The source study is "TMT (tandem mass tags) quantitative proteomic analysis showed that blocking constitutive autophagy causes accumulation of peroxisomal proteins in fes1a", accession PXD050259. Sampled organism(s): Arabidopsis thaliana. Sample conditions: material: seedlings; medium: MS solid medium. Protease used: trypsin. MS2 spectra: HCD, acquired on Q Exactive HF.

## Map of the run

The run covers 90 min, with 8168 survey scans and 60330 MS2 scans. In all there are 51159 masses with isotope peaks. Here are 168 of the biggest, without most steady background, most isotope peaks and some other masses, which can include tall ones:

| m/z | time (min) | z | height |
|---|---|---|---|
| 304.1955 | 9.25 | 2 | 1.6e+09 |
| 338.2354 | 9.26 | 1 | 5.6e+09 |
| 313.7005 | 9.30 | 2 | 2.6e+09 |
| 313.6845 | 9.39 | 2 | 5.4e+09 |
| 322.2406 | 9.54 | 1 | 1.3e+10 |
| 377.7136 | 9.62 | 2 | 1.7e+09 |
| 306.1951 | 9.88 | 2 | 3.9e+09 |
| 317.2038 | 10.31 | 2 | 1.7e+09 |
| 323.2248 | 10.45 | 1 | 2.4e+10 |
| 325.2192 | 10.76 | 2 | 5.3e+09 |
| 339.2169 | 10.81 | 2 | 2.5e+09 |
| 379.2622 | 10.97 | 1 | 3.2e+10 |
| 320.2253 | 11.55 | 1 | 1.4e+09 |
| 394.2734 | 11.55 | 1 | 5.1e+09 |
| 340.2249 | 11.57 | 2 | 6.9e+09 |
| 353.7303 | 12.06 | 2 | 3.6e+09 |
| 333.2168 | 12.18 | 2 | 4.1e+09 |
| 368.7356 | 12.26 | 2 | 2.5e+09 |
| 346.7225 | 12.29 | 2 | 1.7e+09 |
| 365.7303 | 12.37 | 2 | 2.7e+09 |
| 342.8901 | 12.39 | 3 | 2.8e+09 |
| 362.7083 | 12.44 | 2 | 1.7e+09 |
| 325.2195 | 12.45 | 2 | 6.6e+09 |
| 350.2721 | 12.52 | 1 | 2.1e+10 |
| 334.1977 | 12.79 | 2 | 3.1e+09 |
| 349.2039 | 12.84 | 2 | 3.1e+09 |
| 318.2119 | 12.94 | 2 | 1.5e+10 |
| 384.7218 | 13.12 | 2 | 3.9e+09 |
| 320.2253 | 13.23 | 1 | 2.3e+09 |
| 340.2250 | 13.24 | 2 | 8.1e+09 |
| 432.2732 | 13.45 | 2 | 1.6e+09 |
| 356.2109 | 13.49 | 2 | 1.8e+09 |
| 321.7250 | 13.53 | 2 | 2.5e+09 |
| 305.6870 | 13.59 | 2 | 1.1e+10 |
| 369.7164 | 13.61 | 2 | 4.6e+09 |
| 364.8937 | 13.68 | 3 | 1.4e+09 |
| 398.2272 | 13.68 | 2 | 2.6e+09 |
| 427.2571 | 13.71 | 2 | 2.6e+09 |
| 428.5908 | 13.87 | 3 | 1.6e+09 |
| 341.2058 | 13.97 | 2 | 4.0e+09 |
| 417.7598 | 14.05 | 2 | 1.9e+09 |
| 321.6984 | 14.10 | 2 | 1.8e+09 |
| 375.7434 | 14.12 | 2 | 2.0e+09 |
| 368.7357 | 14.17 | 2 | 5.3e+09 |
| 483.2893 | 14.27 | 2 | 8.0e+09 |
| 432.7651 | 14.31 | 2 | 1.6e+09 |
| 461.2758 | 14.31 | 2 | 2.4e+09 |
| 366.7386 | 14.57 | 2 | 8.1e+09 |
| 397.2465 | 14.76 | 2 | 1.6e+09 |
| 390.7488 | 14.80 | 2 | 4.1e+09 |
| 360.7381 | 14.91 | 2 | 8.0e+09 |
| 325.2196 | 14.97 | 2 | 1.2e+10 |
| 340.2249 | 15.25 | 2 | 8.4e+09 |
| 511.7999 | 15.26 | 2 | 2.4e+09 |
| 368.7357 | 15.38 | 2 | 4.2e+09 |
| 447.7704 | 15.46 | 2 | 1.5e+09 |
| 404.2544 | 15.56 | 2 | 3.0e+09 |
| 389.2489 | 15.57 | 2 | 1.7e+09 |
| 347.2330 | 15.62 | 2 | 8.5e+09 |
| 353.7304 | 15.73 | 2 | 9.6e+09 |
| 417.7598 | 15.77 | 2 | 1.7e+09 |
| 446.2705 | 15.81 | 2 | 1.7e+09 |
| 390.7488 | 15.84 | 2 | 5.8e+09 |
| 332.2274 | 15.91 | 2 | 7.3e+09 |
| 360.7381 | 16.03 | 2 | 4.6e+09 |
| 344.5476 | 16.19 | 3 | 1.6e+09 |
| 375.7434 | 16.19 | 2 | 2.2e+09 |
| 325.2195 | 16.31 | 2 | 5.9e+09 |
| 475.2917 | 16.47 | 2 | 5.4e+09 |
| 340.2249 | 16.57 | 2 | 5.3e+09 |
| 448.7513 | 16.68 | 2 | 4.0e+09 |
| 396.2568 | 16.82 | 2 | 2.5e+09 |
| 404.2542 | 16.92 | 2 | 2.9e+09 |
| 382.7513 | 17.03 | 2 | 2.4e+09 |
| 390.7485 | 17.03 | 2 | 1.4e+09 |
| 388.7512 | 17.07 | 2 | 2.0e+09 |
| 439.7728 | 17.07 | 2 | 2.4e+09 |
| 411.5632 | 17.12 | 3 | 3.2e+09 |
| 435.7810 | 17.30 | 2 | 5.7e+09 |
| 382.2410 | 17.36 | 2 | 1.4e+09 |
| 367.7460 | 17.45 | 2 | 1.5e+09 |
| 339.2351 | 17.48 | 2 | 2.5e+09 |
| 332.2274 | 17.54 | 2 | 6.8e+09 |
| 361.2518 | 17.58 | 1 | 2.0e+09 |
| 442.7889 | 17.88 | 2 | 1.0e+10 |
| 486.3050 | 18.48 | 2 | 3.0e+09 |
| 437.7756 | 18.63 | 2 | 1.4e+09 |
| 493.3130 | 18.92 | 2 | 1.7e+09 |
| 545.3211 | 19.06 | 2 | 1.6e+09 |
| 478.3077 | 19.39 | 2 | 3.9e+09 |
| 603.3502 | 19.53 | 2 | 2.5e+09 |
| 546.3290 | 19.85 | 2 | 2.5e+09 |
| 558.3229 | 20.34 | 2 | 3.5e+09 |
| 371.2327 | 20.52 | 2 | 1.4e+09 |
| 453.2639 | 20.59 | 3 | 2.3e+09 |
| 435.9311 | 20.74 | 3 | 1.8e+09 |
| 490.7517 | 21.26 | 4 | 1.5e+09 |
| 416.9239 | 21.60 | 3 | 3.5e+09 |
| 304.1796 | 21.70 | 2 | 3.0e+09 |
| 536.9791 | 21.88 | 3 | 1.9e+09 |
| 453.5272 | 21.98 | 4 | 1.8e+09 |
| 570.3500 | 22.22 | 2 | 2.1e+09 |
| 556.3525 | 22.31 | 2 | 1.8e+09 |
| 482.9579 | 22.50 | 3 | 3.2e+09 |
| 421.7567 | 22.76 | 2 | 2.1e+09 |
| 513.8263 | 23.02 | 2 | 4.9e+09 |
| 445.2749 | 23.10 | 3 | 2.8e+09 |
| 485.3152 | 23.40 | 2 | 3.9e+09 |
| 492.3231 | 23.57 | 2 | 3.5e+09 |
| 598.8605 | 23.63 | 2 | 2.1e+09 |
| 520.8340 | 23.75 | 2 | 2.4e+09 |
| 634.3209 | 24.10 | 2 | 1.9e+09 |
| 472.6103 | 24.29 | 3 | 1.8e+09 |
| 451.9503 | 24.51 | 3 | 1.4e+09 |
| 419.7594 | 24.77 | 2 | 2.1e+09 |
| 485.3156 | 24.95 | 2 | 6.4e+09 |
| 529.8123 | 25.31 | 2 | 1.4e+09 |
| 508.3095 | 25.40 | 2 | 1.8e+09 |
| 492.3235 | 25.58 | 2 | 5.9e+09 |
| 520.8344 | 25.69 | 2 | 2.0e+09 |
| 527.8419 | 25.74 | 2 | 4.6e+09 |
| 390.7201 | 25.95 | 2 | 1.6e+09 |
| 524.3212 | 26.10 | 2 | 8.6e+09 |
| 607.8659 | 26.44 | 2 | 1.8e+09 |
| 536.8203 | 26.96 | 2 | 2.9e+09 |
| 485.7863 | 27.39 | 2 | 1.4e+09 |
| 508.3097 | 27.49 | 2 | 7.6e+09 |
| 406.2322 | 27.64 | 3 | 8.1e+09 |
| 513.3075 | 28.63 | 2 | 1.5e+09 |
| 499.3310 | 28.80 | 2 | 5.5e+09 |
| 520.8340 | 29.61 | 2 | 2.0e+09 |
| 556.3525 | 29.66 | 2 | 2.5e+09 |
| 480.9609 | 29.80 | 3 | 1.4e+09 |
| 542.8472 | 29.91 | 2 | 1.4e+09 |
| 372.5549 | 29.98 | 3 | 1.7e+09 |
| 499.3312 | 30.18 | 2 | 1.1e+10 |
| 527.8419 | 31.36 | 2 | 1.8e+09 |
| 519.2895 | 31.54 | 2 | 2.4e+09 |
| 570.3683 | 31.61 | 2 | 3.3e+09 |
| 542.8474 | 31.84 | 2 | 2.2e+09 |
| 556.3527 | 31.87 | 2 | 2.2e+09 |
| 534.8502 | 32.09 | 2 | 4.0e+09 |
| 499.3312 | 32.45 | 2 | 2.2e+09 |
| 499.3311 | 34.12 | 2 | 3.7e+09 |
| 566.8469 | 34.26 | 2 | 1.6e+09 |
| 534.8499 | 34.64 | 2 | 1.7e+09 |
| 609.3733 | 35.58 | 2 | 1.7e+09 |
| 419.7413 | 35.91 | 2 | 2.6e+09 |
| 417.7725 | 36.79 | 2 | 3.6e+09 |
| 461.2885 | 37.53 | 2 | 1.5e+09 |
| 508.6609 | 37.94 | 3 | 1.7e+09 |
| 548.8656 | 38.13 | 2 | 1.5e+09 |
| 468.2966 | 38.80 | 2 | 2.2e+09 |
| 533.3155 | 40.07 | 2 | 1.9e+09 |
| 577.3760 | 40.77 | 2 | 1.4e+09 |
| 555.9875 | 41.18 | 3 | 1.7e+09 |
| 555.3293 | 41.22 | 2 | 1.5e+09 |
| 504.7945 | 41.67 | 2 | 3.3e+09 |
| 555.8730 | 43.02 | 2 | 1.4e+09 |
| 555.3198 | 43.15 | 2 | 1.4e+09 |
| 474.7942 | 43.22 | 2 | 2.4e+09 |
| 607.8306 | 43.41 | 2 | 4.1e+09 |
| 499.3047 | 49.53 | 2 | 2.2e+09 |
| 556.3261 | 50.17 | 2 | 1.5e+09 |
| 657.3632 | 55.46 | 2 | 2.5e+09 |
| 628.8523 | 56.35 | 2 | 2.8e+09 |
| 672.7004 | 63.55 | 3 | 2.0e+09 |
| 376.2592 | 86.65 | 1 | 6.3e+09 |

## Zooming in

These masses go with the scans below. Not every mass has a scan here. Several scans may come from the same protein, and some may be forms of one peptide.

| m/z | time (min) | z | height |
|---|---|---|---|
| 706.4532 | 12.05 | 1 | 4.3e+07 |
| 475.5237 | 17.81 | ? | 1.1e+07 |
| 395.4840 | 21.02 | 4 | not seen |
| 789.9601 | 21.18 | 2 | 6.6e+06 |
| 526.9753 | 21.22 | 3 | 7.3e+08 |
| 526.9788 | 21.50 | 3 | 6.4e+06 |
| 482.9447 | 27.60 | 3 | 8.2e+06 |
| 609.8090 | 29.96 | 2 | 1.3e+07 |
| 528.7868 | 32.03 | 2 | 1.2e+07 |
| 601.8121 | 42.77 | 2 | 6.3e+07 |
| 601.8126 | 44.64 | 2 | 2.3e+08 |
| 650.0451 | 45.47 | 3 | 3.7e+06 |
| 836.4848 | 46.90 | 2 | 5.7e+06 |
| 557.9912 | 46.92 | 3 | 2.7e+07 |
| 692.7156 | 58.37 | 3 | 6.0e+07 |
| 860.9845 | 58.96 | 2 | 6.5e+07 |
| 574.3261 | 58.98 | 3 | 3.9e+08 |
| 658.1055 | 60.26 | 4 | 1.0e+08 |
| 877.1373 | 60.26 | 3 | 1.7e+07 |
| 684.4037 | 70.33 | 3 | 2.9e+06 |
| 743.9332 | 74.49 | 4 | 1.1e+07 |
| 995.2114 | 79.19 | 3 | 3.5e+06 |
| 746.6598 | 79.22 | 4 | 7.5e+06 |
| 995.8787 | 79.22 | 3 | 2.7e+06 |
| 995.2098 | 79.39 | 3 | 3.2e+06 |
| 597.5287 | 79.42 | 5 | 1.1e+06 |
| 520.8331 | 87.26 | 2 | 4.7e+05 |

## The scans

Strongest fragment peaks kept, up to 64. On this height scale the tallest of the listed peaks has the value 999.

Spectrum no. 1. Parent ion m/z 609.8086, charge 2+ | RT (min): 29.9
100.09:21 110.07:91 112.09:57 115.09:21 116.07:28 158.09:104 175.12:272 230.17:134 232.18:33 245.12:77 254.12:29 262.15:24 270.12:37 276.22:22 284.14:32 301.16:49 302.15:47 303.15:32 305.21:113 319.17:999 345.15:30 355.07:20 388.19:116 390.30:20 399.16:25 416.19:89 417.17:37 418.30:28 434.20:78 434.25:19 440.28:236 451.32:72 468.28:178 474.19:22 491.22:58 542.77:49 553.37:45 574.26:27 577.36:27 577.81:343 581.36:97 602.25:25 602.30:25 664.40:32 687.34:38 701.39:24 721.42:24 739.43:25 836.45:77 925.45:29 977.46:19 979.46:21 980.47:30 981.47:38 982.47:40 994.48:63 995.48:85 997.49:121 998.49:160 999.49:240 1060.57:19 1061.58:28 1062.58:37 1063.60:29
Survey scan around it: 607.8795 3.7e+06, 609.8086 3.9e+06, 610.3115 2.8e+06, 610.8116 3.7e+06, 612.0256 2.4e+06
Matches:
1. [+304.2071]-YLM[+15.9949]GN[+0.9840]GSR, 99%
Protein: Phosphoglycerate kinase 3, cytosolic (PGK3, Q9SAJ4)
Identified fragments: 112.09 = imm(R-17), 158.09 = y1-17, 175.12 = y1, 245.12 = y2-17, 262.15 = y2, 301.16 = y3-18, 302.15 = y3-17, 305.21 = intact tag, 319.17 = y3, 416.19 = y4-18, 417.17 = y4-17, 434.20 = y4, 440.28 = a1, 468.28 = b1, 474.19 = y5-17, 491.22 = y5, 553.37 = a2, 574.26 = y6-64, 577.81 = precursor-64^2, 581.36 = b2, 664.40 = b3-64, 687.34 = y7-64, 721.42 = b4-64, 836.45 = b5-64

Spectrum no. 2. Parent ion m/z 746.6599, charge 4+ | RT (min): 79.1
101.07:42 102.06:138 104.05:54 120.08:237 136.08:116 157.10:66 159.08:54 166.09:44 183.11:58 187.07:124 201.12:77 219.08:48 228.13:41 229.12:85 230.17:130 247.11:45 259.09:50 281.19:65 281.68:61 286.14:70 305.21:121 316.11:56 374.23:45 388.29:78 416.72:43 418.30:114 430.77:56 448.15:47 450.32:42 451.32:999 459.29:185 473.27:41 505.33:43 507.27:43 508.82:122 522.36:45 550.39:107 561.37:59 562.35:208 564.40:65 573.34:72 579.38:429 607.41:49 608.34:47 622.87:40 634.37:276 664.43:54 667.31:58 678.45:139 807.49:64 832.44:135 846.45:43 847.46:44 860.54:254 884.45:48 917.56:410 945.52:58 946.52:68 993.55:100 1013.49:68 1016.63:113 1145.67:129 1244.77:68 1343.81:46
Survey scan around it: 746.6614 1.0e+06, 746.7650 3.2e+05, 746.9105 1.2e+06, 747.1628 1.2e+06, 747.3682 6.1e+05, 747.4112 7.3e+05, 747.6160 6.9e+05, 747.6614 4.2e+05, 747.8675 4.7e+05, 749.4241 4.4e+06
Matches:
1. [+304.2071]-LSELLGVEVVM[+15.9949]ANDSIGEEVQK[+304.2071], 99%
Protein: Phosphoglycerate kinase 3, cytosolic (PGK3, Q9SAJ4)
Identified fragments: 101.07 = imm(Q), 102.06 = imm(E), 104.05 = imm(M), 157.10 = internal GV, 159.08 = internal GE-28, 183.11 = internal SI-18, 187.07 = internal GE, 201.12 = internal SI, 219.08 = internal M[+15.9949]A, 228.13 = internal VQ, 229.12 = internal VE, 247.11 = internal VM[+15.9949], 259.09 = internal EE, 281.68 = y2-17^2, 286.14 = internal GVE, 305.21 = intact tag, 316.11 = internal GEE, 418.30 = b1, 448.15 = internal M[+15.9949]AND, 451.32 = y1, 505.33 = b2, 561.37 = y2-18, 562.35 = y2-17, 579.38 = y2, 634.37 = b3, 678.45 = y3, 807.49 = y4, 860.54 = b5, 917.56 = b6, 993.55 = y6, 1016.63 = b7, 1145.67 = b8, 1343.81 = b10

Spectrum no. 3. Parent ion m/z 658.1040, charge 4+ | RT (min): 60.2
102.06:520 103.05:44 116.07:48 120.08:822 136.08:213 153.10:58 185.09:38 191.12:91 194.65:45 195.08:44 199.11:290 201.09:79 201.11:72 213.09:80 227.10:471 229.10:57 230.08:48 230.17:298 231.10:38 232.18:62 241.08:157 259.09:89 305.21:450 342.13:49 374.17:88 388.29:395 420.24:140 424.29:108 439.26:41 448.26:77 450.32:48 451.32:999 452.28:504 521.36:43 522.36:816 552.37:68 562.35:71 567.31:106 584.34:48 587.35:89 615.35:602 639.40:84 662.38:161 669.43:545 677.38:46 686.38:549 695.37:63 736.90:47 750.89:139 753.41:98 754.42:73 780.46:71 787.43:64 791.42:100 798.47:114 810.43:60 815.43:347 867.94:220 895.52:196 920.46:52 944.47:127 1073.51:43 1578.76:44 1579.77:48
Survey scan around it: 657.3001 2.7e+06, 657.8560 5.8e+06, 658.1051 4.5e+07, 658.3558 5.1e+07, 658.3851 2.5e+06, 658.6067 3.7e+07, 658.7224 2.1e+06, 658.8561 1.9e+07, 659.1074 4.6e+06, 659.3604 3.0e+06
Matches:
1. [+304.2071]-FYAEEEK[+304.2071]NDPEFAK[+304.2071], 99%
Protein: Phosphoglycerate kinase 3, cytosolic (PGK3, Q9SAJ4)
Identified fragments: 102.06 = imm(E), 120.08 = imm(F), 136.08 = imm(Y), 185.09 = internal DP-28, 199.11 = internal PE-28, 201.09 = internal AE, 213.09 = internal DP, 227.10 = internal PE, 230.08 = internal ND, 231.10 = internal EE-28, 241.08 = internal EE-18, 259.09 = internal EE, 305.21 = intact tag, 342.13 = internal DPE, 374.17 = internal PEF, 424.29 = a1, 439.26 = y5-18^2, 448.26 = y5^2, 451.32 = y1, 452.28 = b1, 522.36 = y2, 562.35 = internal EK[+304.2071], 587.35 = a2, 615.35 = b2, 662.38 = internal K[+304.2071]ND, 669.43 = y3, 686.38 = b3, 753.41 = b7^2, 780.46 = y4-18, 787.43 = a4, 791.42 = internal EK[+304.2071]ND, 798.47 = y4, 810.43 = b8^2, 815.43 = b4, 867.94 = b9^2, 895.52 = y5, 944.47 = b5, 1073.51 = b6

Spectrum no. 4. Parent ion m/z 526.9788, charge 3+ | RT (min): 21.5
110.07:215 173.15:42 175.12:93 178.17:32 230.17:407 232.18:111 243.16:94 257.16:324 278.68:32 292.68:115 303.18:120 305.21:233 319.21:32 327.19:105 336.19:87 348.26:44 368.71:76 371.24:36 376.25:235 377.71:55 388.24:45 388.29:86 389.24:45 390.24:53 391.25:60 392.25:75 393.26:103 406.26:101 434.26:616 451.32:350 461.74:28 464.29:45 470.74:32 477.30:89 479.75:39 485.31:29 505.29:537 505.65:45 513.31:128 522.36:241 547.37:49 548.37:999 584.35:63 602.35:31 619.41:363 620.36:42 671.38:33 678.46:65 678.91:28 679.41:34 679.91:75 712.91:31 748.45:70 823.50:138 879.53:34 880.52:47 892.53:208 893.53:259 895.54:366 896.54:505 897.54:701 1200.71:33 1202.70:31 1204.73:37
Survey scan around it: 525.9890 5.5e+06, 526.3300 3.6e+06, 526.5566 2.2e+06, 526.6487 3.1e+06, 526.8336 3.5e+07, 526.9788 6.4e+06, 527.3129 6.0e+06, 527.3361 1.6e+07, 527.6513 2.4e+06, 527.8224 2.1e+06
Matches:
1. [+304.2071]-AHASTEGVAK[+304.2071], 90%
Protein: Phosphoglycerate kinase 3, cytosolic (PGK3, Q9SAJ4)
Identified fragments: 110.07 = imm(H), 257.16 = b2^2, 292.68 = b3^2, 305.21 = intact tag, 327.19 = b4-18^2, 336.19 = b4^2, 348.26 = a1, 376.25 = b1, 377.71 = b5-18^2, 451.32 = y1, 470.74 = b7-18^2, 479.75 = b7^2, 485.31 = a2, 513.31 = b2, 522.36 = y2, 584.35 = b3, 671.38 = b4

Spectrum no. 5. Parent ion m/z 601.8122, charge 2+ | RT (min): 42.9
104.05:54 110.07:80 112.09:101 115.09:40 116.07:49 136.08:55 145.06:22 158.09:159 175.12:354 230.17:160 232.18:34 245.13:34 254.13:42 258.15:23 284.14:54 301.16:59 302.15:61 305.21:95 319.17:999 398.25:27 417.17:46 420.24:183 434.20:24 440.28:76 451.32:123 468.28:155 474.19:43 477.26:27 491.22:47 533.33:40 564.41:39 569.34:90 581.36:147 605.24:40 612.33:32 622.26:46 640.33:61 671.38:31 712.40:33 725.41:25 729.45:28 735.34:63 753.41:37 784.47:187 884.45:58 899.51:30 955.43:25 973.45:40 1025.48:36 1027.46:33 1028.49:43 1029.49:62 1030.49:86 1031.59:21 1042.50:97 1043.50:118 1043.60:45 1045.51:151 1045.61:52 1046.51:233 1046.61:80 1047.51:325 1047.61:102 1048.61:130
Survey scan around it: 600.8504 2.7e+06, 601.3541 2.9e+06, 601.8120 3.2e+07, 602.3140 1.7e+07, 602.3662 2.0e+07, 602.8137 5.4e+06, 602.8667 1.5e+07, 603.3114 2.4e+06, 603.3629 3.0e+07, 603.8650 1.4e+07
Compared with scan 1, this peptide measures about 15.99 Da lighter. Shared peaks include that scan's b1, b2, y1, y3, y4 and y5.
Matches:
1. [+304.2071]-YLMGN[+0.9840]GSR, 99%
Protein: Phosphoglycerate kinase 3, cytosolic (PGK3, Q9SAJ4)
Identified fragments: 104.05 = imm(M), 112.09 = imm(R-17), 136.08 = imm(Y), 145.06 = internal GS, 158.09 = y1-17, 175.12 = y1, 245.13 = y2-17, 301.16 = y3-18, 302.15 = y3-17, 305.21 = intact tag, 319.17 = y3, 417.17 = y4-17, 434.20 = y4, 440.28 = a1, 468.28 = b1, 474.19 = y5-17, 491.22 = y5, 581.36 = b2, 605.24 = y6-17, 622.26 = y6, 712.40 = b3, 735.34 = y7, 884.45 = b5

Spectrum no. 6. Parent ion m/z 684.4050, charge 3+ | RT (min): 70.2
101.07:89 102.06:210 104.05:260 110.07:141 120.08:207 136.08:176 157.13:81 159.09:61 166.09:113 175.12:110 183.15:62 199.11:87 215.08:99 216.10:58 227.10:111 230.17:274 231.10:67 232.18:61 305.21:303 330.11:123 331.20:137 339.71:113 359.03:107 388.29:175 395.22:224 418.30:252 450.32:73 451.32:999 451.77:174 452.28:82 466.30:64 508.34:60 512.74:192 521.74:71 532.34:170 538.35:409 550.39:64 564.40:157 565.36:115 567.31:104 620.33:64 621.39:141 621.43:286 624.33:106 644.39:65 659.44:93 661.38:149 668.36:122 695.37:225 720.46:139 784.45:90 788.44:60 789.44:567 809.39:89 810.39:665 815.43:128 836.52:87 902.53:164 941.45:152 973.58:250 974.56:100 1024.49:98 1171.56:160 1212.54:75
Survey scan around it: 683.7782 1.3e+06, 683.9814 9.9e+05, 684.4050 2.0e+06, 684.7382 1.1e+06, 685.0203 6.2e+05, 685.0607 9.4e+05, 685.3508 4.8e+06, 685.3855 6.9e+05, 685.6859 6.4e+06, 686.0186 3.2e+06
Matches:
1. [+304.2071]-LNEQLAIESQGLK[+304.2071], 99%
Protein: Protein ACTIVITY OF BC1 COMPLEX KINASE 3, chloroplastic (ABC1K3, Q9MA15)
Identified fragments: 101.07 = imm(Q), 102.06 = imm(E), 305.21 = intact tag, 418.30 = b1, 451.32 = y1, 532.34 = b2, 564.40 = y2, 621.43 = y3, 661.38 = b3, 789.44 = b4, 836.52 = y5, 902.53 = b5
Further peaks fit a co-eluting peptide: [+304.2071]-FDGADMTEVVM[+15.9949]SK[+304.2071], charge 3, m/z 685.35; its peaks: 538.35 = y2, 567.31 = b2, 624.33 = b3, 695.37 = b4, 784.45 = y4, 810.39 = b5

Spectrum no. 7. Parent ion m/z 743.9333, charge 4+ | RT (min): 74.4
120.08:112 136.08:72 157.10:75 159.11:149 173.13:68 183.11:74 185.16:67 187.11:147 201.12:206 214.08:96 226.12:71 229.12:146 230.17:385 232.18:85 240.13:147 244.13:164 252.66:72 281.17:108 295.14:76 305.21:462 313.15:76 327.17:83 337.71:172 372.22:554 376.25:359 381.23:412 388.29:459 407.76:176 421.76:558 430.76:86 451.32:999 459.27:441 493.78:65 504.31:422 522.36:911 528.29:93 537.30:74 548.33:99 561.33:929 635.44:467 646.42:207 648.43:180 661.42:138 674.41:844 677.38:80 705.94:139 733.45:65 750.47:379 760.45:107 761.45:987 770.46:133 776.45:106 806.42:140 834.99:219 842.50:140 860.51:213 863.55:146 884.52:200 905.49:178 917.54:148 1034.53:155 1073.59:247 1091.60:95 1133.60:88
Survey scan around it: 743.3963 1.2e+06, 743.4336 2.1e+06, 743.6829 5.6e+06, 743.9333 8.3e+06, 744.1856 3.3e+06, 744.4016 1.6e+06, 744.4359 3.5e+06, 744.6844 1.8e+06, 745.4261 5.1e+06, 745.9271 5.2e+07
Matches:
1. [+304.2071]-AQGLSVGSSLVEEDK[+304.2071]LDLAK[+304.2071] with an M+1 precursor, 99%
Protein: Phosphoglycerate kinase 3, cytosolic (PGK3, Q9SAJ4)
Identified fragments: 157.10 = internal VG, 159.11 = internal SV-28, 173.13 = internal LS-28, 183.11 = internal LS-18, 187.11 = internal SV, 201.12 = internal LS, 226.12 = internal SVG-18, 229.12 = internal VE, 244.13 = internal SVG, 305.21 = intact tag, 376.25 = b1, 451.32 = y1, 504.31 = b2, 522.36 = y2, 548.33 = internal DK[+304.2071], 561.33 = b3, 635.44 = y3, 646.42 = a4, 648.43 = y6^2, 661.42 = internal DK[+304.2071]L, 674.41 = b4, 677.38 = internal EDK[+304.2071], 705.94 = y7^2, 733.45 = a5, 750.47 = y4, 761.45 = b5, 770.46 = y8^2, 776.45 = internal DK[+304.2071]LD, 806.42 = internal EEDK[+304.2071], 834.99 = y9^2, 842.50 = b6-18, 860.51 = b6, 863.55 = y5, 884.52 = y10^2, 917.54 = b7, 1073.59 = b9-18, 1091.60 = b9

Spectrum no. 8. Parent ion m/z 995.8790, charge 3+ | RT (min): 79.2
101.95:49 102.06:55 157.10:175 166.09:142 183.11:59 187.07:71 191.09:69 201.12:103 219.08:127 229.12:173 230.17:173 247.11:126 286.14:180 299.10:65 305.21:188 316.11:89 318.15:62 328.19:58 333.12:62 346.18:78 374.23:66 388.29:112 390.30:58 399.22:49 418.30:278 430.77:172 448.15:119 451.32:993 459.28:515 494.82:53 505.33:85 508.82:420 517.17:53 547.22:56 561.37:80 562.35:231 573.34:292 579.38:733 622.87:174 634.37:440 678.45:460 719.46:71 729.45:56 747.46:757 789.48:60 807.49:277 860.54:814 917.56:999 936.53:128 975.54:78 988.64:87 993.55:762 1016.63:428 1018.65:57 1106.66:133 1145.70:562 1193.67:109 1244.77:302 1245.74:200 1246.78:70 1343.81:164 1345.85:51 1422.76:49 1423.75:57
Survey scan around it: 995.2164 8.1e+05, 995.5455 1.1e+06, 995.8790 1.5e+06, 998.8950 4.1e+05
Matches:
1. [+304.2071]-LSELLGVEVVM[+15.9949]ANDSIGEEVQK[+304.2071] with an M+2 precursor, 95%
2. [+304.2071]-LSELLGVEVVM[+15.9949]AN[+0.9840]DSIGEEVQK[+304.2071] with an M+1 precursor, 5%
Deamidation and a 13C precursor both add about 1 Da.
Protein: Phosphoglycerate kinase 3, cytosolic (PGK3, Q9SAJ4)
Identified fragments, taking the likeliest candidate: 102.06 = imm(E), 157.10 = internal GV, 183.11 = internal SI-18, 187.07 = internal GE, 191.09 = internal M[+15.9949]A-28, 201.12 = internal SI, 219.08 = internal M[+15.9949]A, 229.12 = internal VE, 247.11 = internal VM[+15.9949], 286.14 = internal GVE, 305.21 = intact tag, 316.11 = internal GEE, 318.15 = internal VM[+15.9949]A, 328.19 = internal VEV, 333.12 = internal M[+15.9949]AN, 346.18 = internal VVM[+15.9949], 390.30 = a1, 399.22 = internal LGVE, 418.30 = b1, 448.15 = internal M[+15.9949]AND, 451.32 = y1, 505.33 = b2, 561.37 = y2-18, 562.35 = y2-17, 579.38 = y2, 634.37 = b3, 678.45 = y3, 719.46 = a4, 729.45 = b4-18, 747.46 = b4, 789.48 = y4-18, 807.49 = y4, 860.54 = b5, 917.56 = b6, 936.53 = y5, 975.54 = y6-18, 988.64 = a7, 993.55 = y6, 1016.63 = b7, 1193.67 = y8, 1343.81 = b10

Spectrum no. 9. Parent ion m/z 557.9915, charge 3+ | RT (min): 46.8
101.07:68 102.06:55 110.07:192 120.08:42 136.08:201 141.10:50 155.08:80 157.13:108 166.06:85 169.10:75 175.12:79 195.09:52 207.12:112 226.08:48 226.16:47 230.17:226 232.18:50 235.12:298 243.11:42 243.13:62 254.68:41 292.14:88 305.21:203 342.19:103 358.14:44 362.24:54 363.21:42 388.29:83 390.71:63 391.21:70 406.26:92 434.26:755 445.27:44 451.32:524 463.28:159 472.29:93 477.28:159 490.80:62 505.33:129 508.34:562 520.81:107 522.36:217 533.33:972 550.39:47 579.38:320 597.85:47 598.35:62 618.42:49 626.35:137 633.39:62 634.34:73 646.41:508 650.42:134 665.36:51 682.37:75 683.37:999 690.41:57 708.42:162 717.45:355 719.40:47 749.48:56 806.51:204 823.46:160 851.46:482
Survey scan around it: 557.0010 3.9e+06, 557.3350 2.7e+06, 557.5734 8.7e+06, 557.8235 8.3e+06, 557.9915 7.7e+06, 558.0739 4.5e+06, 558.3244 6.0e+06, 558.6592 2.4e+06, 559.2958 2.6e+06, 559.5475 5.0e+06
Matches:
1. [+304.2071]-GTYGPAIEAGK[+304.2071], 99%
Protein: Uncharacterized protein T8L23.23 (T8L23.23, Q9FVS7)
Identified fragments: 102.06 = imm(E), 136.08 = imm(Y), 226.16 = y1^2, 254.68 = y2^2, 305.21 = intact tag, 362.24 = b1, 445.27 = b2-18, 451.32 = y1, 463.28 = b2, 508.34 = y2, 579.38 = y3, 598.35 = a3, 626.35 = b3, 665.36 = b4-18, 683.37 = b4, 690.41 = y4-18, 708.42 = y4, 823.46 = a6, 851.46 = b6
Further peaks fit a co-eluting peptide: [+304.2071]-EVIAINQDPHGVQAK[+304.2071], charge 4, m/z 557.57; its peaks: 522.36 = y2, 533.33 = b2, 646.41 = b3, 650.42 = y3, 717.45 = b4, 749.48 = y4, 806.51 = y5

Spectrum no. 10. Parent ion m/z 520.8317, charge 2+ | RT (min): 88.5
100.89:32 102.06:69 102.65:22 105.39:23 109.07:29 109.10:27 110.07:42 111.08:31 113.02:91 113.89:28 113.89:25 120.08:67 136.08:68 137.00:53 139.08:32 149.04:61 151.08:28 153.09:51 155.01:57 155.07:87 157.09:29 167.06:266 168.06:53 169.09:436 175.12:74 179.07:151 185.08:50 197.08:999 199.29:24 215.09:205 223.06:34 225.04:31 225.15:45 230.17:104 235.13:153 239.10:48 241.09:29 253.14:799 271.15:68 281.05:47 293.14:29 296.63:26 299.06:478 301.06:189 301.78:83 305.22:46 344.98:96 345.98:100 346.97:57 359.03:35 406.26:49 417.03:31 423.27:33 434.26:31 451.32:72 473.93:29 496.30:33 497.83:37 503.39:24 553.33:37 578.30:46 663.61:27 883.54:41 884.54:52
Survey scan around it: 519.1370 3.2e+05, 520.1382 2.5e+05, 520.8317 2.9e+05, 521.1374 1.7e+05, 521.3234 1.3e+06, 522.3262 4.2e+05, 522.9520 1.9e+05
Matches: no peptide assigned

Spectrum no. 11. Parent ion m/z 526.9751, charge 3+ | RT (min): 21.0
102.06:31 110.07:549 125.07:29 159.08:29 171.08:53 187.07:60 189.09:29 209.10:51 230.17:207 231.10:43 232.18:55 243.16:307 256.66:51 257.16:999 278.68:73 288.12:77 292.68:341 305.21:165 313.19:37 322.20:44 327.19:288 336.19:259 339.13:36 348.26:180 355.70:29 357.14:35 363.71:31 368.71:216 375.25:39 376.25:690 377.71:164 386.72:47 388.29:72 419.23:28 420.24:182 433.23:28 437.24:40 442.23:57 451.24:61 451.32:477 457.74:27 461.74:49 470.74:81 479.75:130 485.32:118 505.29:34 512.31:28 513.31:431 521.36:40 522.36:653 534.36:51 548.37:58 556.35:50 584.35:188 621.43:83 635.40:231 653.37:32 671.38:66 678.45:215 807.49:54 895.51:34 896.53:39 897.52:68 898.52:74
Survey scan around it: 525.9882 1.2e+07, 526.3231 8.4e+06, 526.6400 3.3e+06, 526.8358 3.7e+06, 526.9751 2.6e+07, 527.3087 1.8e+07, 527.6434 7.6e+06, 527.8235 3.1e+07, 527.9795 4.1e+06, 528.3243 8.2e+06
The same precursor as scan 4. Shared peaks include that scan's b2^2, b3, b3^2, b4, b4^2, b7^2, y1 and y2.
Matches:
1. [+304.2071]-AHASTEGVAK[+304.2071], 99%
Protein: Phosphoglycerate kinase 3, cytosolic (PGK3, Q9SAJ4)
Identified fragments: 102.06 = imm(E), 110.07 = imm(H), 159.08 = internal AS, 171.08 = internal ST-18, 187.07 = internal EG, 189.09 = internal ST, 209.10 = internal HA, 231.10 = internal TE, 257.16 = b2^2, 288.12 = internal TEG, 292.68 = b3^2, 305.21 = intact tag, 327.19 = b4-18^2, 336.19 = b4^2, 348.26 = a1, 376.25 = b1, 377.71 = b5-18^2, 386.72 = b5^2, 442.23 = b6-18^2, 451.24 = b6^2, 451.32 = y1, 470.74 = b7-18^2, 479.75 = b7^2, 485.32 = a2, 513.31 = b2, 522.36 = y2, 556.35 = a3, 584.35 = b3, 621.43 = y3, 653.37 = b4-18, 671.38 = b4, 678.45 = y4, 807.49 = y5

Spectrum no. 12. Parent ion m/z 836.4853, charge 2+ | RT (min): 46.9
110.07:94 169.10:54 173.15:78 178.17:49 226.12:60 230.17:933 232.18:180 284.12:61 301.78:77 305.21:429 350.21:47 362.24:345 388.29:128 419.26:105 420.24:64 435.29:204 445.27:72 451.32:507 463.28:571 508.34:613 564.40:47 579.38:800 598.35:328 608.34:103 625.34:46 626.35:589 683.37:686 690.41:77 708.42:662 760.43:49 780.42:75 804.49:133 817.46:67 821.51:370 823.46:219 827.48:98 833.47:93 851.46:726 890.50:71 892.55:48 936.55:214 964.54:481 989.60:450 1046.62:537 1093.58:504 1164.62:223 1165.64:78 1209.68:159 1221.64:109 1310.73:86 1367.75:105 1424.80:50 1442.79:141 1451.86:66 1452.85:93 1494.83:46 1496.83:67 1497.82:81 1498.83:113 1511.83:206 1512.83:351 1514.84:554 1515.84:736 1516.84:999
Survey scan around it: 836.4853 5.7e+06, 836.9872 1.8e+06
The same neutral mass as scan 9, in a different charge state and at about the same time. The peaks in common include that scan's b2, b3, b4, b6, y1, y2, y3 and y4.
Matches:
1. [+304.2071]-GTYGPAIEAGK[+304.2071], 99%
Protein: Uncharacterized protein T8L23.23 (T8L23.23, Q9FVS7)
Identified fragments: 169.10 = internal PA, 226.12 = internal GPA, 305.21 = intact tag, 362.24 = b1, 435.29 = a2, 445.27 = b2-18, 451.32 = y1, 463.28 = b2, 508.34 = y2, 579.38 = y3, 598.35 = a3, 608.34 = b3-18, 626.35 = b3, 683.37 = b4, 690.41 = y4-18, 708.42 = y4, 780.42 = b5, 821.51 = y5, 823.46 = a6, 827.48 = precursor-18^2, 851.46 = b6, 892.55 = y6, 936.55 = a7, 964.54 = b7, 989.60 = y7, 1046.62 = y8, 1093.58 = b8, 1164.62 = b9, 1209.68 = y9, 1221.64 = b10, 1310.73 = y10

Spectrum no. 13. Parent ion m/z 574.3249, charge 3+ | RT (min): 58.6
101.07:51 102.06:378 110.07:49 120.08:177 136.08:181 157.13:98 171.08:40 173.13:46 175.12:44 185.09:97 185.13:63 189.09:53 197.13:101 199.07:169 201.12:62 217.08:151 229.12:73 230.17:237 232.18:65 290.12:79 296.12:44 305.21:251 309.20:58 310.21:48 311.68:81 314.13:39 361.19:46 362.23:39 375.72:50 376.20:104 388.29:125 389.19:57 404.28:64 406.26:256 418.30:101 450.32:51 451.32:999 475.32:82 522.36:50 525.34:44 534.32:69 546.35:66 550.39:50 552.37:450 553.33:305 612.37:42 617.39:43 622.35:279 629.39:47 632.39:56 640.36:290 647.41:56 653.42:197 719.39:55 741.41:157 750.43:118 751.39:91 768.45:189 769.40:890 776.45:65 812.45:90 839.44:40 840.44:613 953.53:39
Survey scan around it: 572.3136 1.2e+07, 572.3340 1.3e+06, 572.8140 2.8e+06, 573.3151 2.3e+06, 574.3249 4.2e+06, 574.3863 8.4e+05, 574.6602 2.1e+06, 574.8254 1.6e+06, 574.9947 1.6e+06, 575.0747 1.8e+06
Matches:
1. [+304.2071]-TFSEALDTTK[+304.2071], 99%
Protein: Phosphoglycerate kinase 3, cytosolic (PGK3, Q9SAJ4)
Identified fragments: 102.06 = imm(E), 120.08 = imm(F), 157.13 = internal AL-28, 185.13 = internal AL, 189.09 = internal SE-28, 199.07 = internal SE-18, 201.12 = internal LD-28, 217.08 = internal SE, 229.12 = internal LD, 305.21 = intact tag, 375.72 = y4-18^2, 406.26 = b1, 451.32 = y1, 525.34 = a2, 552.37 = y2, 553.33 = b2, 612.37 = a3, 622.35 = b3-18, 640.36 = b3, 653.42 = y3, 741.41 = a4, 750.43 = y4-18, 751.39 = b4-18, 768.45 = y4, 769.40 = b4, 812.45 = a5, 840.44 = b5, 953.53 = b6

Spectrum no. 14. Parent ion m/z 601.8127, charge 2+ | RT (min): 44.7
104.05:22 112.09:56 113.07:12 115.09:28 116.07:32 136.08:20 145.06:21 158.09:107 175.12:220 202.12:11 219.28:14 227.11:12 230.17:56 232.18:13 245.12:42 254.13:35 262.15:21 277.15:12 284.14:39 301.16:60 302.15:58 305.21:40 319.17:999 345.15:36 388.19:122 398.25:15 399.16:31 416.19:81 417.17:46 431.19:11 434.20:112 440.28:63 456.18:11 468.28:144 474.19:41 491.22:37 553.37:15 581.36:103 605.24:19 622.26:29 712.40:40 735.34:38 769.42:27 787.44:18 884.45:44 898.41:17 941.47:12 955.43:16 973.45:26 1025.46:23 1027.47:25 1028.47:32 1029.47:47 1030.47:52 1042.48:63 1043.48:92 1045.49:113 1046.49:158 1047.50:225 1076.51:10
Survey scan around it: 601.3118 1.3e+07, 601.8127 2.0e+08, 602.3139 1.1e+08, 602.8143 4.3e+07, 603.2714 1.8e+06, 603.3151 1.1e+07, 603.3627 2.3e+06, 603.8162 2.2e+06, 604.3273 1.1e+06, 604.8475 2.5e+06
The same precursor as scan 5, but 2 min later. Recurring here: scan 5's b3, b5, y1, y3, y4, y5, y6 and y7.
Matches:
1. [+304.2071]-YLMGN[+0.9840]GSR, 99%
Protein: Phosphoglycerate kinase 3, cytosolic (PGK3, Q9SAJ4)
Identified fragments: 104.05 = imm(M), 112.09 = imm(R-17), 136.08 = imm(Y), 145.06 = internal GS, 158.09 = y1-17, 175.12 = y1, 245.12 = y2-17, 262.15 = y2, 301.16 = y3-18, 302.15 = y3-17, 305.21 = intact tag, 319.17 = y3, 416.19 = y4-18, 417.17 = y4-17, 434.20 = y4, 440.28 = a1, 468.28 = b1, 474.19 = y5-17, 491.22 = y5, 553.37 = a2, 581.36 = b2, 605.24 = y6-17, 622.26 = y6, 712.40 = b3, 735.34 = y7, 769.42 = b4, 884.45 = b5, 941.47 = b6

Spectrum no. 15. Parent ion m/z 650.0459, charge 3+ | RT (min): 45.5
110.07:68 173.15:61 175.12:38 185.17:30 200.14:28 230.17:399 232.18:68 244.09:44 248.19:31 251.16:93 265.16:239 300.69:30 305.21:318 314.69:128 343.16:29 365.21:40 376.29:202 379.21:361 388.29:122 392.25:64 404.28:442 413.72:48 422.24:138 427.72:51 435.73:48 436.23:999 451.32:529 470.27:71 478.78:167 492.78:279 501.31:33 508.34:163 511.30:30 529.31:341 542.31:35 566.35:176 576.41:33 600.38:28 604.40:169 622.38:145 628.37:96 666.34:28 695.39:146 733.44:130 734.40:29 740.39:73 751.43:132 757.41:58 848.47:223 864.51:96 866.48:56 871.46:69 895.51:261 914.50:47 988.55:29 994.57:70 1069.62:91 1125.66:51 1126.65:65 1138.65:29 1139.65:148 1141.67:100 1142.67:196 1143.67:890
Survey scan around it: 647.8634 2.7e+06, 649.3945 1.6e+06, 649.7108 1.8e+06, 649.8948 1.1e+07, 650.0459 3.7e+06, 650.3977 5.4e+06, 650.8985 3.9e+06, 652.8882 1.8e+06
Matches:
1. [+304.2071]-SHVENIVIENGK[+304.2071] with an M+1 precursor, 99%
Protein: Uncharacterized protein T8L23.23 (T8L23.23, Q9FVS7)
Identified fragments: 110.07 = imm(H), 244.09 = internal EN, 265.16 = b2^2, 305.21 = intact tag, 314.69 = b3^2, 343.16 = internal VEN, 379.21 = b4^2, 392.25 = b1, 427.72 = b5-17^2, 436.23 = b5^2, 451.32 = y1, 492.78 = b6^2, 501.31 = a2, 508.34 = y2, 511.30 = b2-18, 529.31 = b2, 542.31 = b7^2, 600.38 = a3, 622.38 = y3, 628.37 = b3, 734.40 = y4-17, 740.39 = b11-17^2, 751.43 = y4, 757.41 = b4, 864.51 = y5, 871.46 = b5

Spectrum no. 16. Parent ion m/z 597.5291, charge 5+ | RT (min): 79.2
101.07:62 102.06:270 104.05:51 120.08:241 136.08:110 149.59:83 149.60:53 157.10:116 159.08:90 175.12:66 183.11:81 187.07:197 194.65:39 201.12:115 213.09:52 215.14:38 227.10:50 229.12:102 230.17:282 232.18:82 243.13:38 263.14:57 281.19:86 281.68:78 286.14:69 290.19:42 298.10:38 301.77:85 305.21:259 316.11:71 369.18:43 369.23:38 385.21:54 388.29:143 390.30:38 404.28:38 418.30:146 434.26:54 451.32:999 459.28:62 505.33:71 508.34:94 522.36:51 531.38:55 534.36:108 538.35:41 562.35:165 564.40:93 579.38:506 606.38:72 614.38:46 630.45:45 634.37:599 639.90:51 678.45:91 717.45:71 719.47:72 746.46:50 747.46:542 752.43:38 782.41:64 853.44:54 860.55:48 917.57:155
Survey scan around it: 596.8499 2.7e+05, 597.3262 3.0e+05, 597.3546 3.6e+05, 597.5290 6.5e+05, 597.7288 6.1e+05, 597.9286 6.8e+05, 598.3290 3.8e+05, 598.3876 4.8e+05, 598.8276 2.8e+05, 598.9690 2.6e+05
Same neutral mass as scan 2, in a different charge state and at about the same time. The peaks in common include that scan's b1, b2, b3, b5, b6, y1, y2 and y3.
Matches:
1. [+304.2071]-LSELLGVEVVM[+15.9949]ANDSIGEEVQK[+304.2071], 90%
Protein: Phosphoglycerate kinase 3, cytosolic (PGK3, Q9SAJ4)
Identified fragments: 101.07 = imm(Q), 102.06 = imm(E), 104.05 = imm(M), 157.10 = internal GV, 159.08 = internal GE-28, 183.11 = internal SI-18, 187.07 = internal GE, 201.12 = internal SI, 215.14 = internal EL-28, 229.12 = internal VE, 243.13 = internal EL, 281.68 = y2-17^2, 286.14 = internal GVE, 290.19 = y2^2, 298.10 = internal GEE-18, 305.21 = intact tag, 316.11 = internal GEE, 385.21 = internal GVEV, 390.30 = a1, 418.30 = b1, 451.32 = y1, 505.33 = b2, 562.35 = y2-17, 579.38 = y2, 606.38 = a3, 634.37 = b3, 678.45 = y3, 719.47 = a4, 747.46 = b4, 860.55 = b5, 917.57 = b6

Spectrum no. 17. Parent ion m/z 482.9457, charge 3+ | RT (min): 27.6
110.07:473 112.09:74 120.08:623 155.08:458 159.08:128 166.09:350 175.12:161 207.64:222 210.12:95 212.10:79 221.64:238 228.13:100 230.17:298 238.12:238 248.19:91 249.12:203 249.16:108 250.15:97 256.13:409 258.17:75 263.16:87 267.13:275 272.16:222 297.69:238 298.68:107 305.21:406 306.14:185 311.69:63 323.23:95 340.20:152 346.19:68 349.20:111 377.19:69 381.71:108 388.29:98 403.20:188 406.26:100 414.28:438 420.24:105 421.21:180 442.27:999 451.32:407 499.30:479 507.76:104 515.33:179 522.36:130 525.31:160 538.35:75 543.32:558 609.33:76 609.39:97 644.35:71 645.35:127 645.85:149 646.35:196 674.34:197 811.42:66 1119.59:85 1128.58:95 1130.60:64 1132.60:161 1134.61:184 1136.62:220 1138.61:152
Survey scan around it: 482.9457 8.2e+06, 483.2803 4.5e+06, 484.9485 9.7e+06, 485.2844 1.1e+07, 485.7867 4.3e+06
Matches:
1. [+304.2071]-DRDFSAK[+304.2071], 70%
Protein: Protein ACTIVITY OF BC1 COMPLEX KINASE 3, chloroplastic (ABC1K3, Q9MA15), if the peptide is right
Identified fragments: 112.09 = imm(R-17), 120.08 = imm(F), 305.21 = intact tag, 346.19 = b3^2, 420.24 = b1, 451.32 = y1, 522.36 = y2, 609.39 = y3, 674.34 = b3-17

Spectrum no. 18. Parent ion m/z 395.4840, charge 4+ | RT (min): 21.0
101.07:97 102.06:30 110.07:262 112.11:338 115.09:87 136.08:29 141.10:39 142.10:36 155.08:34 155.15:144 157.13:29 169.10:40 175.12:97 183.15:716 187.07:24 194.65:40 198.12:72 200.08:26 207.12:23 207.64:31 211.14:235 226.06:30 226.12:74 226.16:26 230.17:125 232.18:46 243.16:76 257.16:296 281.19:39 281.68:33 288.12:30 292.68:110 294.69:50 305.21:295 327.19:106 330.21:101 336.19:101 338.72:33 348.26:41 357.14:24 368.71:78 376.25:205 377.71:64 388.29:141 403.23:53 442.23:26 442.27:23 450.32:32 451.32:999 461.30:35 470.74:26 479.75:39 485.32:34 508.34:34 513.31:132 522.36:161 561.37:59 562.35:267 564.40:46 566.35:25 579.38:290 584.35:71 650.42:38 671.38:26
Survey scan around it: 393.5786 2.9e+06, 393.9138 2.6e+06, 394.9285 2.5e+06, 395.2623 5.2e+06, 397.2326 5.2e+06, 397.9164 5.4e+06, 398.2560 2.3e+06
Same neutral mass as scan 11, at another charge and at about the same time. The peaks in common include that scan's b2^2, b3, b3^2, b4, b4^2, b7^2, y1 and y2.
Matches:
1. [+304.2071]-AHASTEGVAK[+304.2071], 99%
Protein: Phosphoglycerate kinase 3, cytosolic (PGK3, Q9SAJ4)
Identified fragments: 102.06 = imm(E), 110.07 = imm(H), 226.16 = y1^2, 257.16 = b2^2, 288.12 = internal TEG, 292.68 = b3^2, 305.21 = intact tag, 327.19 = b4-18^2, 336.19 = b4^2, 348.26 = a1, 376.25 = b1, 377.71 = b5-18^2, 442.23 = b6-18^2, 451.32 = y1, 470.74 = b7-18^2, 479.75 = b7^2, 485.32 = a2, 513.31 = b2, 522.36 = y2, 584.35 = b3, 671.38 = b4

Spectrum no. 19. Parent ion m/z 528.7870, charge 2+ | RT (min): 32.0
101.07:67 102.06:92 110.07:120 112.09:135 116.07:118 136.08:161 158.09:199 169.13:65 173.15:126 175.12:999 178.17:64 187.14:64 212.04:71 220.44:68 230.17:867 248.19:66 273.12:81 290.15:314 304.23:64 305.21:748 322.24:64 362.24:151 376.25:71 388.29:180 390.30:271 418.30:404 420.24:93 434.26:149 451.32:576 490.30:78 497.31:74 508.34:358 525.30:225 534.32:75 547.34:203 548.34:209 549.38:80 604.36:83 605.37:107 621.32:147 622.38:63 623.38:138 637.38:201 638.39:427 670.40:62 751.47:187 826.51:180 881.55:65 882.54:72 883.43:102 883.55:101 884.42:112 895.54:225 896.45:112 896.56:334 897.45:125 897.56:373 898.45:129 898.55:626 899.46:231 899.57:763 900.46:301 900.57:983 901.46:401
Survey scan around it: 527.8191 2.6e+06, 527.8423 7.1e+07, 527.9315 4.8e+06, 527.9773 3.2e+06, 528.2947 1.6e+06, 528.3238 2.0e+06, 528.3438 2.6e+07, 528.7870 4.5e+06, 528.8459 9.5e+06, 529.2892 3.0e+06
Matches: no peptide assigned

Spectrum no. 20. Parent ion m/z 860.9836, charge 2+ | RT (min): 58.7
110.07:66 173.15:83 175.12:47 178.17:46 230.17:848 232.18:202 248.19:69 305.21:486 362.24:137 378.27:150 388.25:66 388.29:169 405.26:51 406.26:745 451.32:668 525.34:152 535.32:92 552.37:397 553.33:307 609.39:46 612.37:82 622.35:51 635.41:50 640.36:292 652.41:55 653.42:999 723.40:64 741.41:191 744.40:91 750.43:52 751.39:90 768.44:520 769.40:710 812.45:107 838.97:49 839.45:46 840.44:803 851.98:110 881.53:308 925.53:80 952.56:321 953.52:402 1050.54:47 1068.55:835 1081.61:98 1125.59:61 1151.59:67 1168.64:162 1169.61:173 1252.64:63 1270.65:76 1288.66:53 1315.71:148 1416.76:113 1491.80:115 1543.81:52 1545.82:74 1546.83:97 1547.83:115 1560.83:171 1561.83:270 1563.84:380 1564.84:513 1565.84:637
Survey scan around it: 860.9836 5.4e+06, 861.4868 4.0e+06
Same neutral mass as scan 13, at another charge and at about the same time. The peaks in common include that scan's b3, b4, b5, b6, y1, y2, y3 and y4.
Matches:
1. [+304.2071]-TFSEALDTTK[+304.2071], 99%
Protein: Phosphoglycerate kinase 3, cytosolic (PGK3, Q9SAJ4)
Identified fragments: 305.21 = intact tag, 378.27 = a1, 406.26 = b1, 451.32 = y1, 525.34 = a2, 535.32 = b2-18, 552.37 = y2, 553.33 = b2, 612.37 = a3, 622.35 = b3-18, 635.41 = y3-18, 640.36 = b3, 653.42 = y3, 741.41 = a4, 750.43 = y4-18, 751.39 = b4-18, 768.44 = y4, 769.40 = b4, 812.45 = a5, 840.44 = b5, 851.98 = precursor-18^2, 881.53 = y5, 925.53 = a6, 952.56 = y6, 953.52 = b6, 1050.54 = b7-18, 1068.55 = b7, 1081.61 = y7, 1151.59 = b8-18, 1168.64 = y8, 1169.61 = b8, 1252.64 = b9-18, 1270.65 = b9, 1315.71 = y9

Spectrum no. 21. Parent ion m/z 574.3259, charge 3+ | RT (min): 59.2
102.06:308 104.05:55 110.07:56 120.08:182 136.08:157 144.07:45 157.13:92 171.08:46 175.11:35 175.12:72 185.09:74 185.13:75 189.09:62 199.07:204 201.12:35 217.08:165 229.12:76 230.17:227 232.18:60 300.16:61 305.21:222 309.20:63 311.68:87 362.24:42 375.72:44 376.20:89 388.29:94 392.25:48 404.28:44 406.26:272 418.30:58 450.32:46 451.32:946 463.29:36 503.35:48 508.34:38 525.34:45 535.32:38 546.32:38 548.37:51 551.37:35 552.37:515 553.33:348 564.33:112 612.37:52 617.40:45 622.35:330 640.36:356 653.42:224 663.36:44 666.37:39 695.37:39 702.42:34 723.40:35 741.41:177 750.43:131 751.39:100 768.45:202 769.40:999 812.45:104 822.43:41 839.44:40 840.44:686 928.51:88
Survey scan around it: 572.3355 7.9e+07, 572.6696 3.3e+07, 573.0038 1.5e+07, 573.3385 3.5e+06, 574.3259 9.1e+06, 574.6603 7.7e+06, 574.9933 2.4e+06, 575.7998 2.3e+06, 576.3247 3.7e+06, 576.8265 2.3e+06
The same precursor as scan 13. The peaks in common include that scan's b2, b3, b4, b5, y1, y2, y3 and y4.
Matches:
1. [+304.2071]-TFSEALDTTK[+304.2071], 99%
Protein: Phosphoglycerate kinase 3, cytosolic (PGK3, Q9SAJ4)
Identified fragments: 102.06 = imm(E), 120.08 = imm(F), 157.13 = internal AL-28, 185.13 = internal AL, 189.09 = internal SE-28, 199.07 = internal SE-18, 201.12 = internal LD-28, 217.08 = internal SE, 229.12 = internal LD, 300.16 = internal ALD, 305.21 = intact tag, 375.72 = y4-18^2, 406.26 = b1, 451.32 = y1, 525.34 = a2, 535.32 = b2-18, 552.37 = y2, 553.33 = b2, 612.37 = a3, 622.35 = b3-18, 640.36 = b3, 653.42 = y3, 741.41 = a4, 750.43 = y4-18, 751.39 = b4-18, 768.45 = y4, 769.40 = b4, 812.45 = a5, 822.43 = b5-18, 840.44 = b5

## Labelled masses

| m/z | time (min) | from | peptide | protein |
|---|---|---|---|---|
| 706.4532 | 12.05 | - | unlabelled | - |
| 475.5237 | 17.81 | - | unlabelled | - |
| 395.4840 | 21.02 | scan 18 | [+304.2071]-AHASTEGVAK[+304.2071] | PGK3 |
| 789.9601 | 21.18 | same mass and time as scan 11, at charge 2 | [+304.2071]-AHASTEGVAK[+304.2071] | PGK3 |
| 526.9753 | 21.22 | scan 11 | [+304.2071]-AHASTEGVAK[+304.2071] | PGK3 |
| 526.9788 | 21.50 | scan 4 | [+304.2071]-AHASTEGVAK[+304.2071] | PGK3 |
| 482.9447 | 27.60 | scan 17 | [+304.2071]-DRDFSAK[+304.2071] (uncertain) | ABC1K3, if the peptide is right |
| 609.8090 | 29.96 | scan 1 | [+304.2071]-YLM[+15.9949]GN[+0.9840]GSR | PGK3 |
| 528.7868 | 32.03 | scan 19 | unlabelled | - |
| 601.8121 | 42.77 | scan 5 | [+304.2071]-YLMGN[+0.9840]GSR | PGK3 |
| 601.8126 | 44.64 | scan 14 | [+304.2071]-YLMGN[+0.9840]GSR | PGK3 |
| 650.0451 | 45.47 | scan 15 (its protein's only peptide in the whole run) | [+304.2071]-SHVENIVIENGK[+304.2071] with an M+1 precursor | T8L23.23 (rests on one peptide) |
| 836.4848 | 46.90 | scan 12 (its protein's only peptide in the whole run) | [+304.2071]-GTYGPAIEAGK[+304.2071] | T8L23.23 (rests on one peptide) |
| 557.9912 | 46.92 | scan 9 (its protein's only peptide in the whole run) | [+304.2071]-GTYGPAIEAGK[+304.2071] | T8L23.23 (rests on one peptide) |
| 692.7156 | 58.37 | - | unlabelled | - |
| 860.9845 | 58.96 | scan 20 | [+304.2071]-TFSEALDTTK[+304.2071] | PGK3 |
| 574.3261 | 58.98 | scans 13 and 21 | [+304.2071]-TFSEALDTTK[+304.2071] | PGK3 |
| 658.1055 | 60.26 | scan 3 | [+304.2071]-FYAEEEK[+304.2071]NDPEFAK[+304.2071] | PGK3 |
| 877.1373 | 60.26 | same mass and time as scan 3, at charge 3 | [+304.2071]-FYAEEEK[+304.2071]NDPEFAK[+304.2071] | PGK3 |
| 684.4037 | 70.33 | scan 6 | [+304.2071]-LNEQLAIESQGLK[+304.2071] | ABC1K3 |
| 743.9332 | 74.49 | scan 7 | [+304.2071]-AQGLSVGSSLVEEDK[+304.2071]LDLAK[+304.2071] with an M+1 precursor | PGK3 |
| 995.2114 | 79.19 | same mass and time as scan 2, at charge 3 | [+304.2071]-LSELLGVEVVM[+15.9949]ANDSIGEEVQK[+304.2071] | PGK3 |
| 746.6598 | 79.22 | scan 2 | [+304.2071]-LSELLGVEVVM[+15.9949]ANDSIGEEVQK[+304.2071] | PGK3 |
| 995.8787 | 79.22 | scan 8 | [+304.2071]-LSELLGVEVVM[+15.9949]ANDSIGEEVQK[+304.2071] with an M+2 precursor | PGK3 |
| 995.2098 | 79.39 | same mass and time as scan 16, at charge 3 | [+304.2071]-LSELLGVEVVM[+15.9949]ANDSIGEEVQK[+304.2071] | PGK3 |
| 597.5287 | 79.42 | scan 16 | [+304.2071]-LSELLGVEVVM[+15.9949]ANDSIGEEVQK[+304.2071] | PGK3 |
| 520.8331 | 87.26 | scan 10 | unlabelled | - |

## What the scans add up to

- Scans 1, 2, 3, 4, 5, 7, 8, 11, 13, 14, 16, 18, 20 and 21: 6 peptides of Phosphoglycerate kinase 3, cytosolic (PGK3, Q9SAJ4). These scans cover residues 51-58, 84-105, 123-136, 156-165, 233-252 and 307-316 of its 401 residues.
- Scans 9, 12 and 15: 2 peptides of Uncharacterized protein T8L23.23 (T8L23.23, Q9FVS7). These scans cover residues 321-332 and 513-523 of its 578 residues.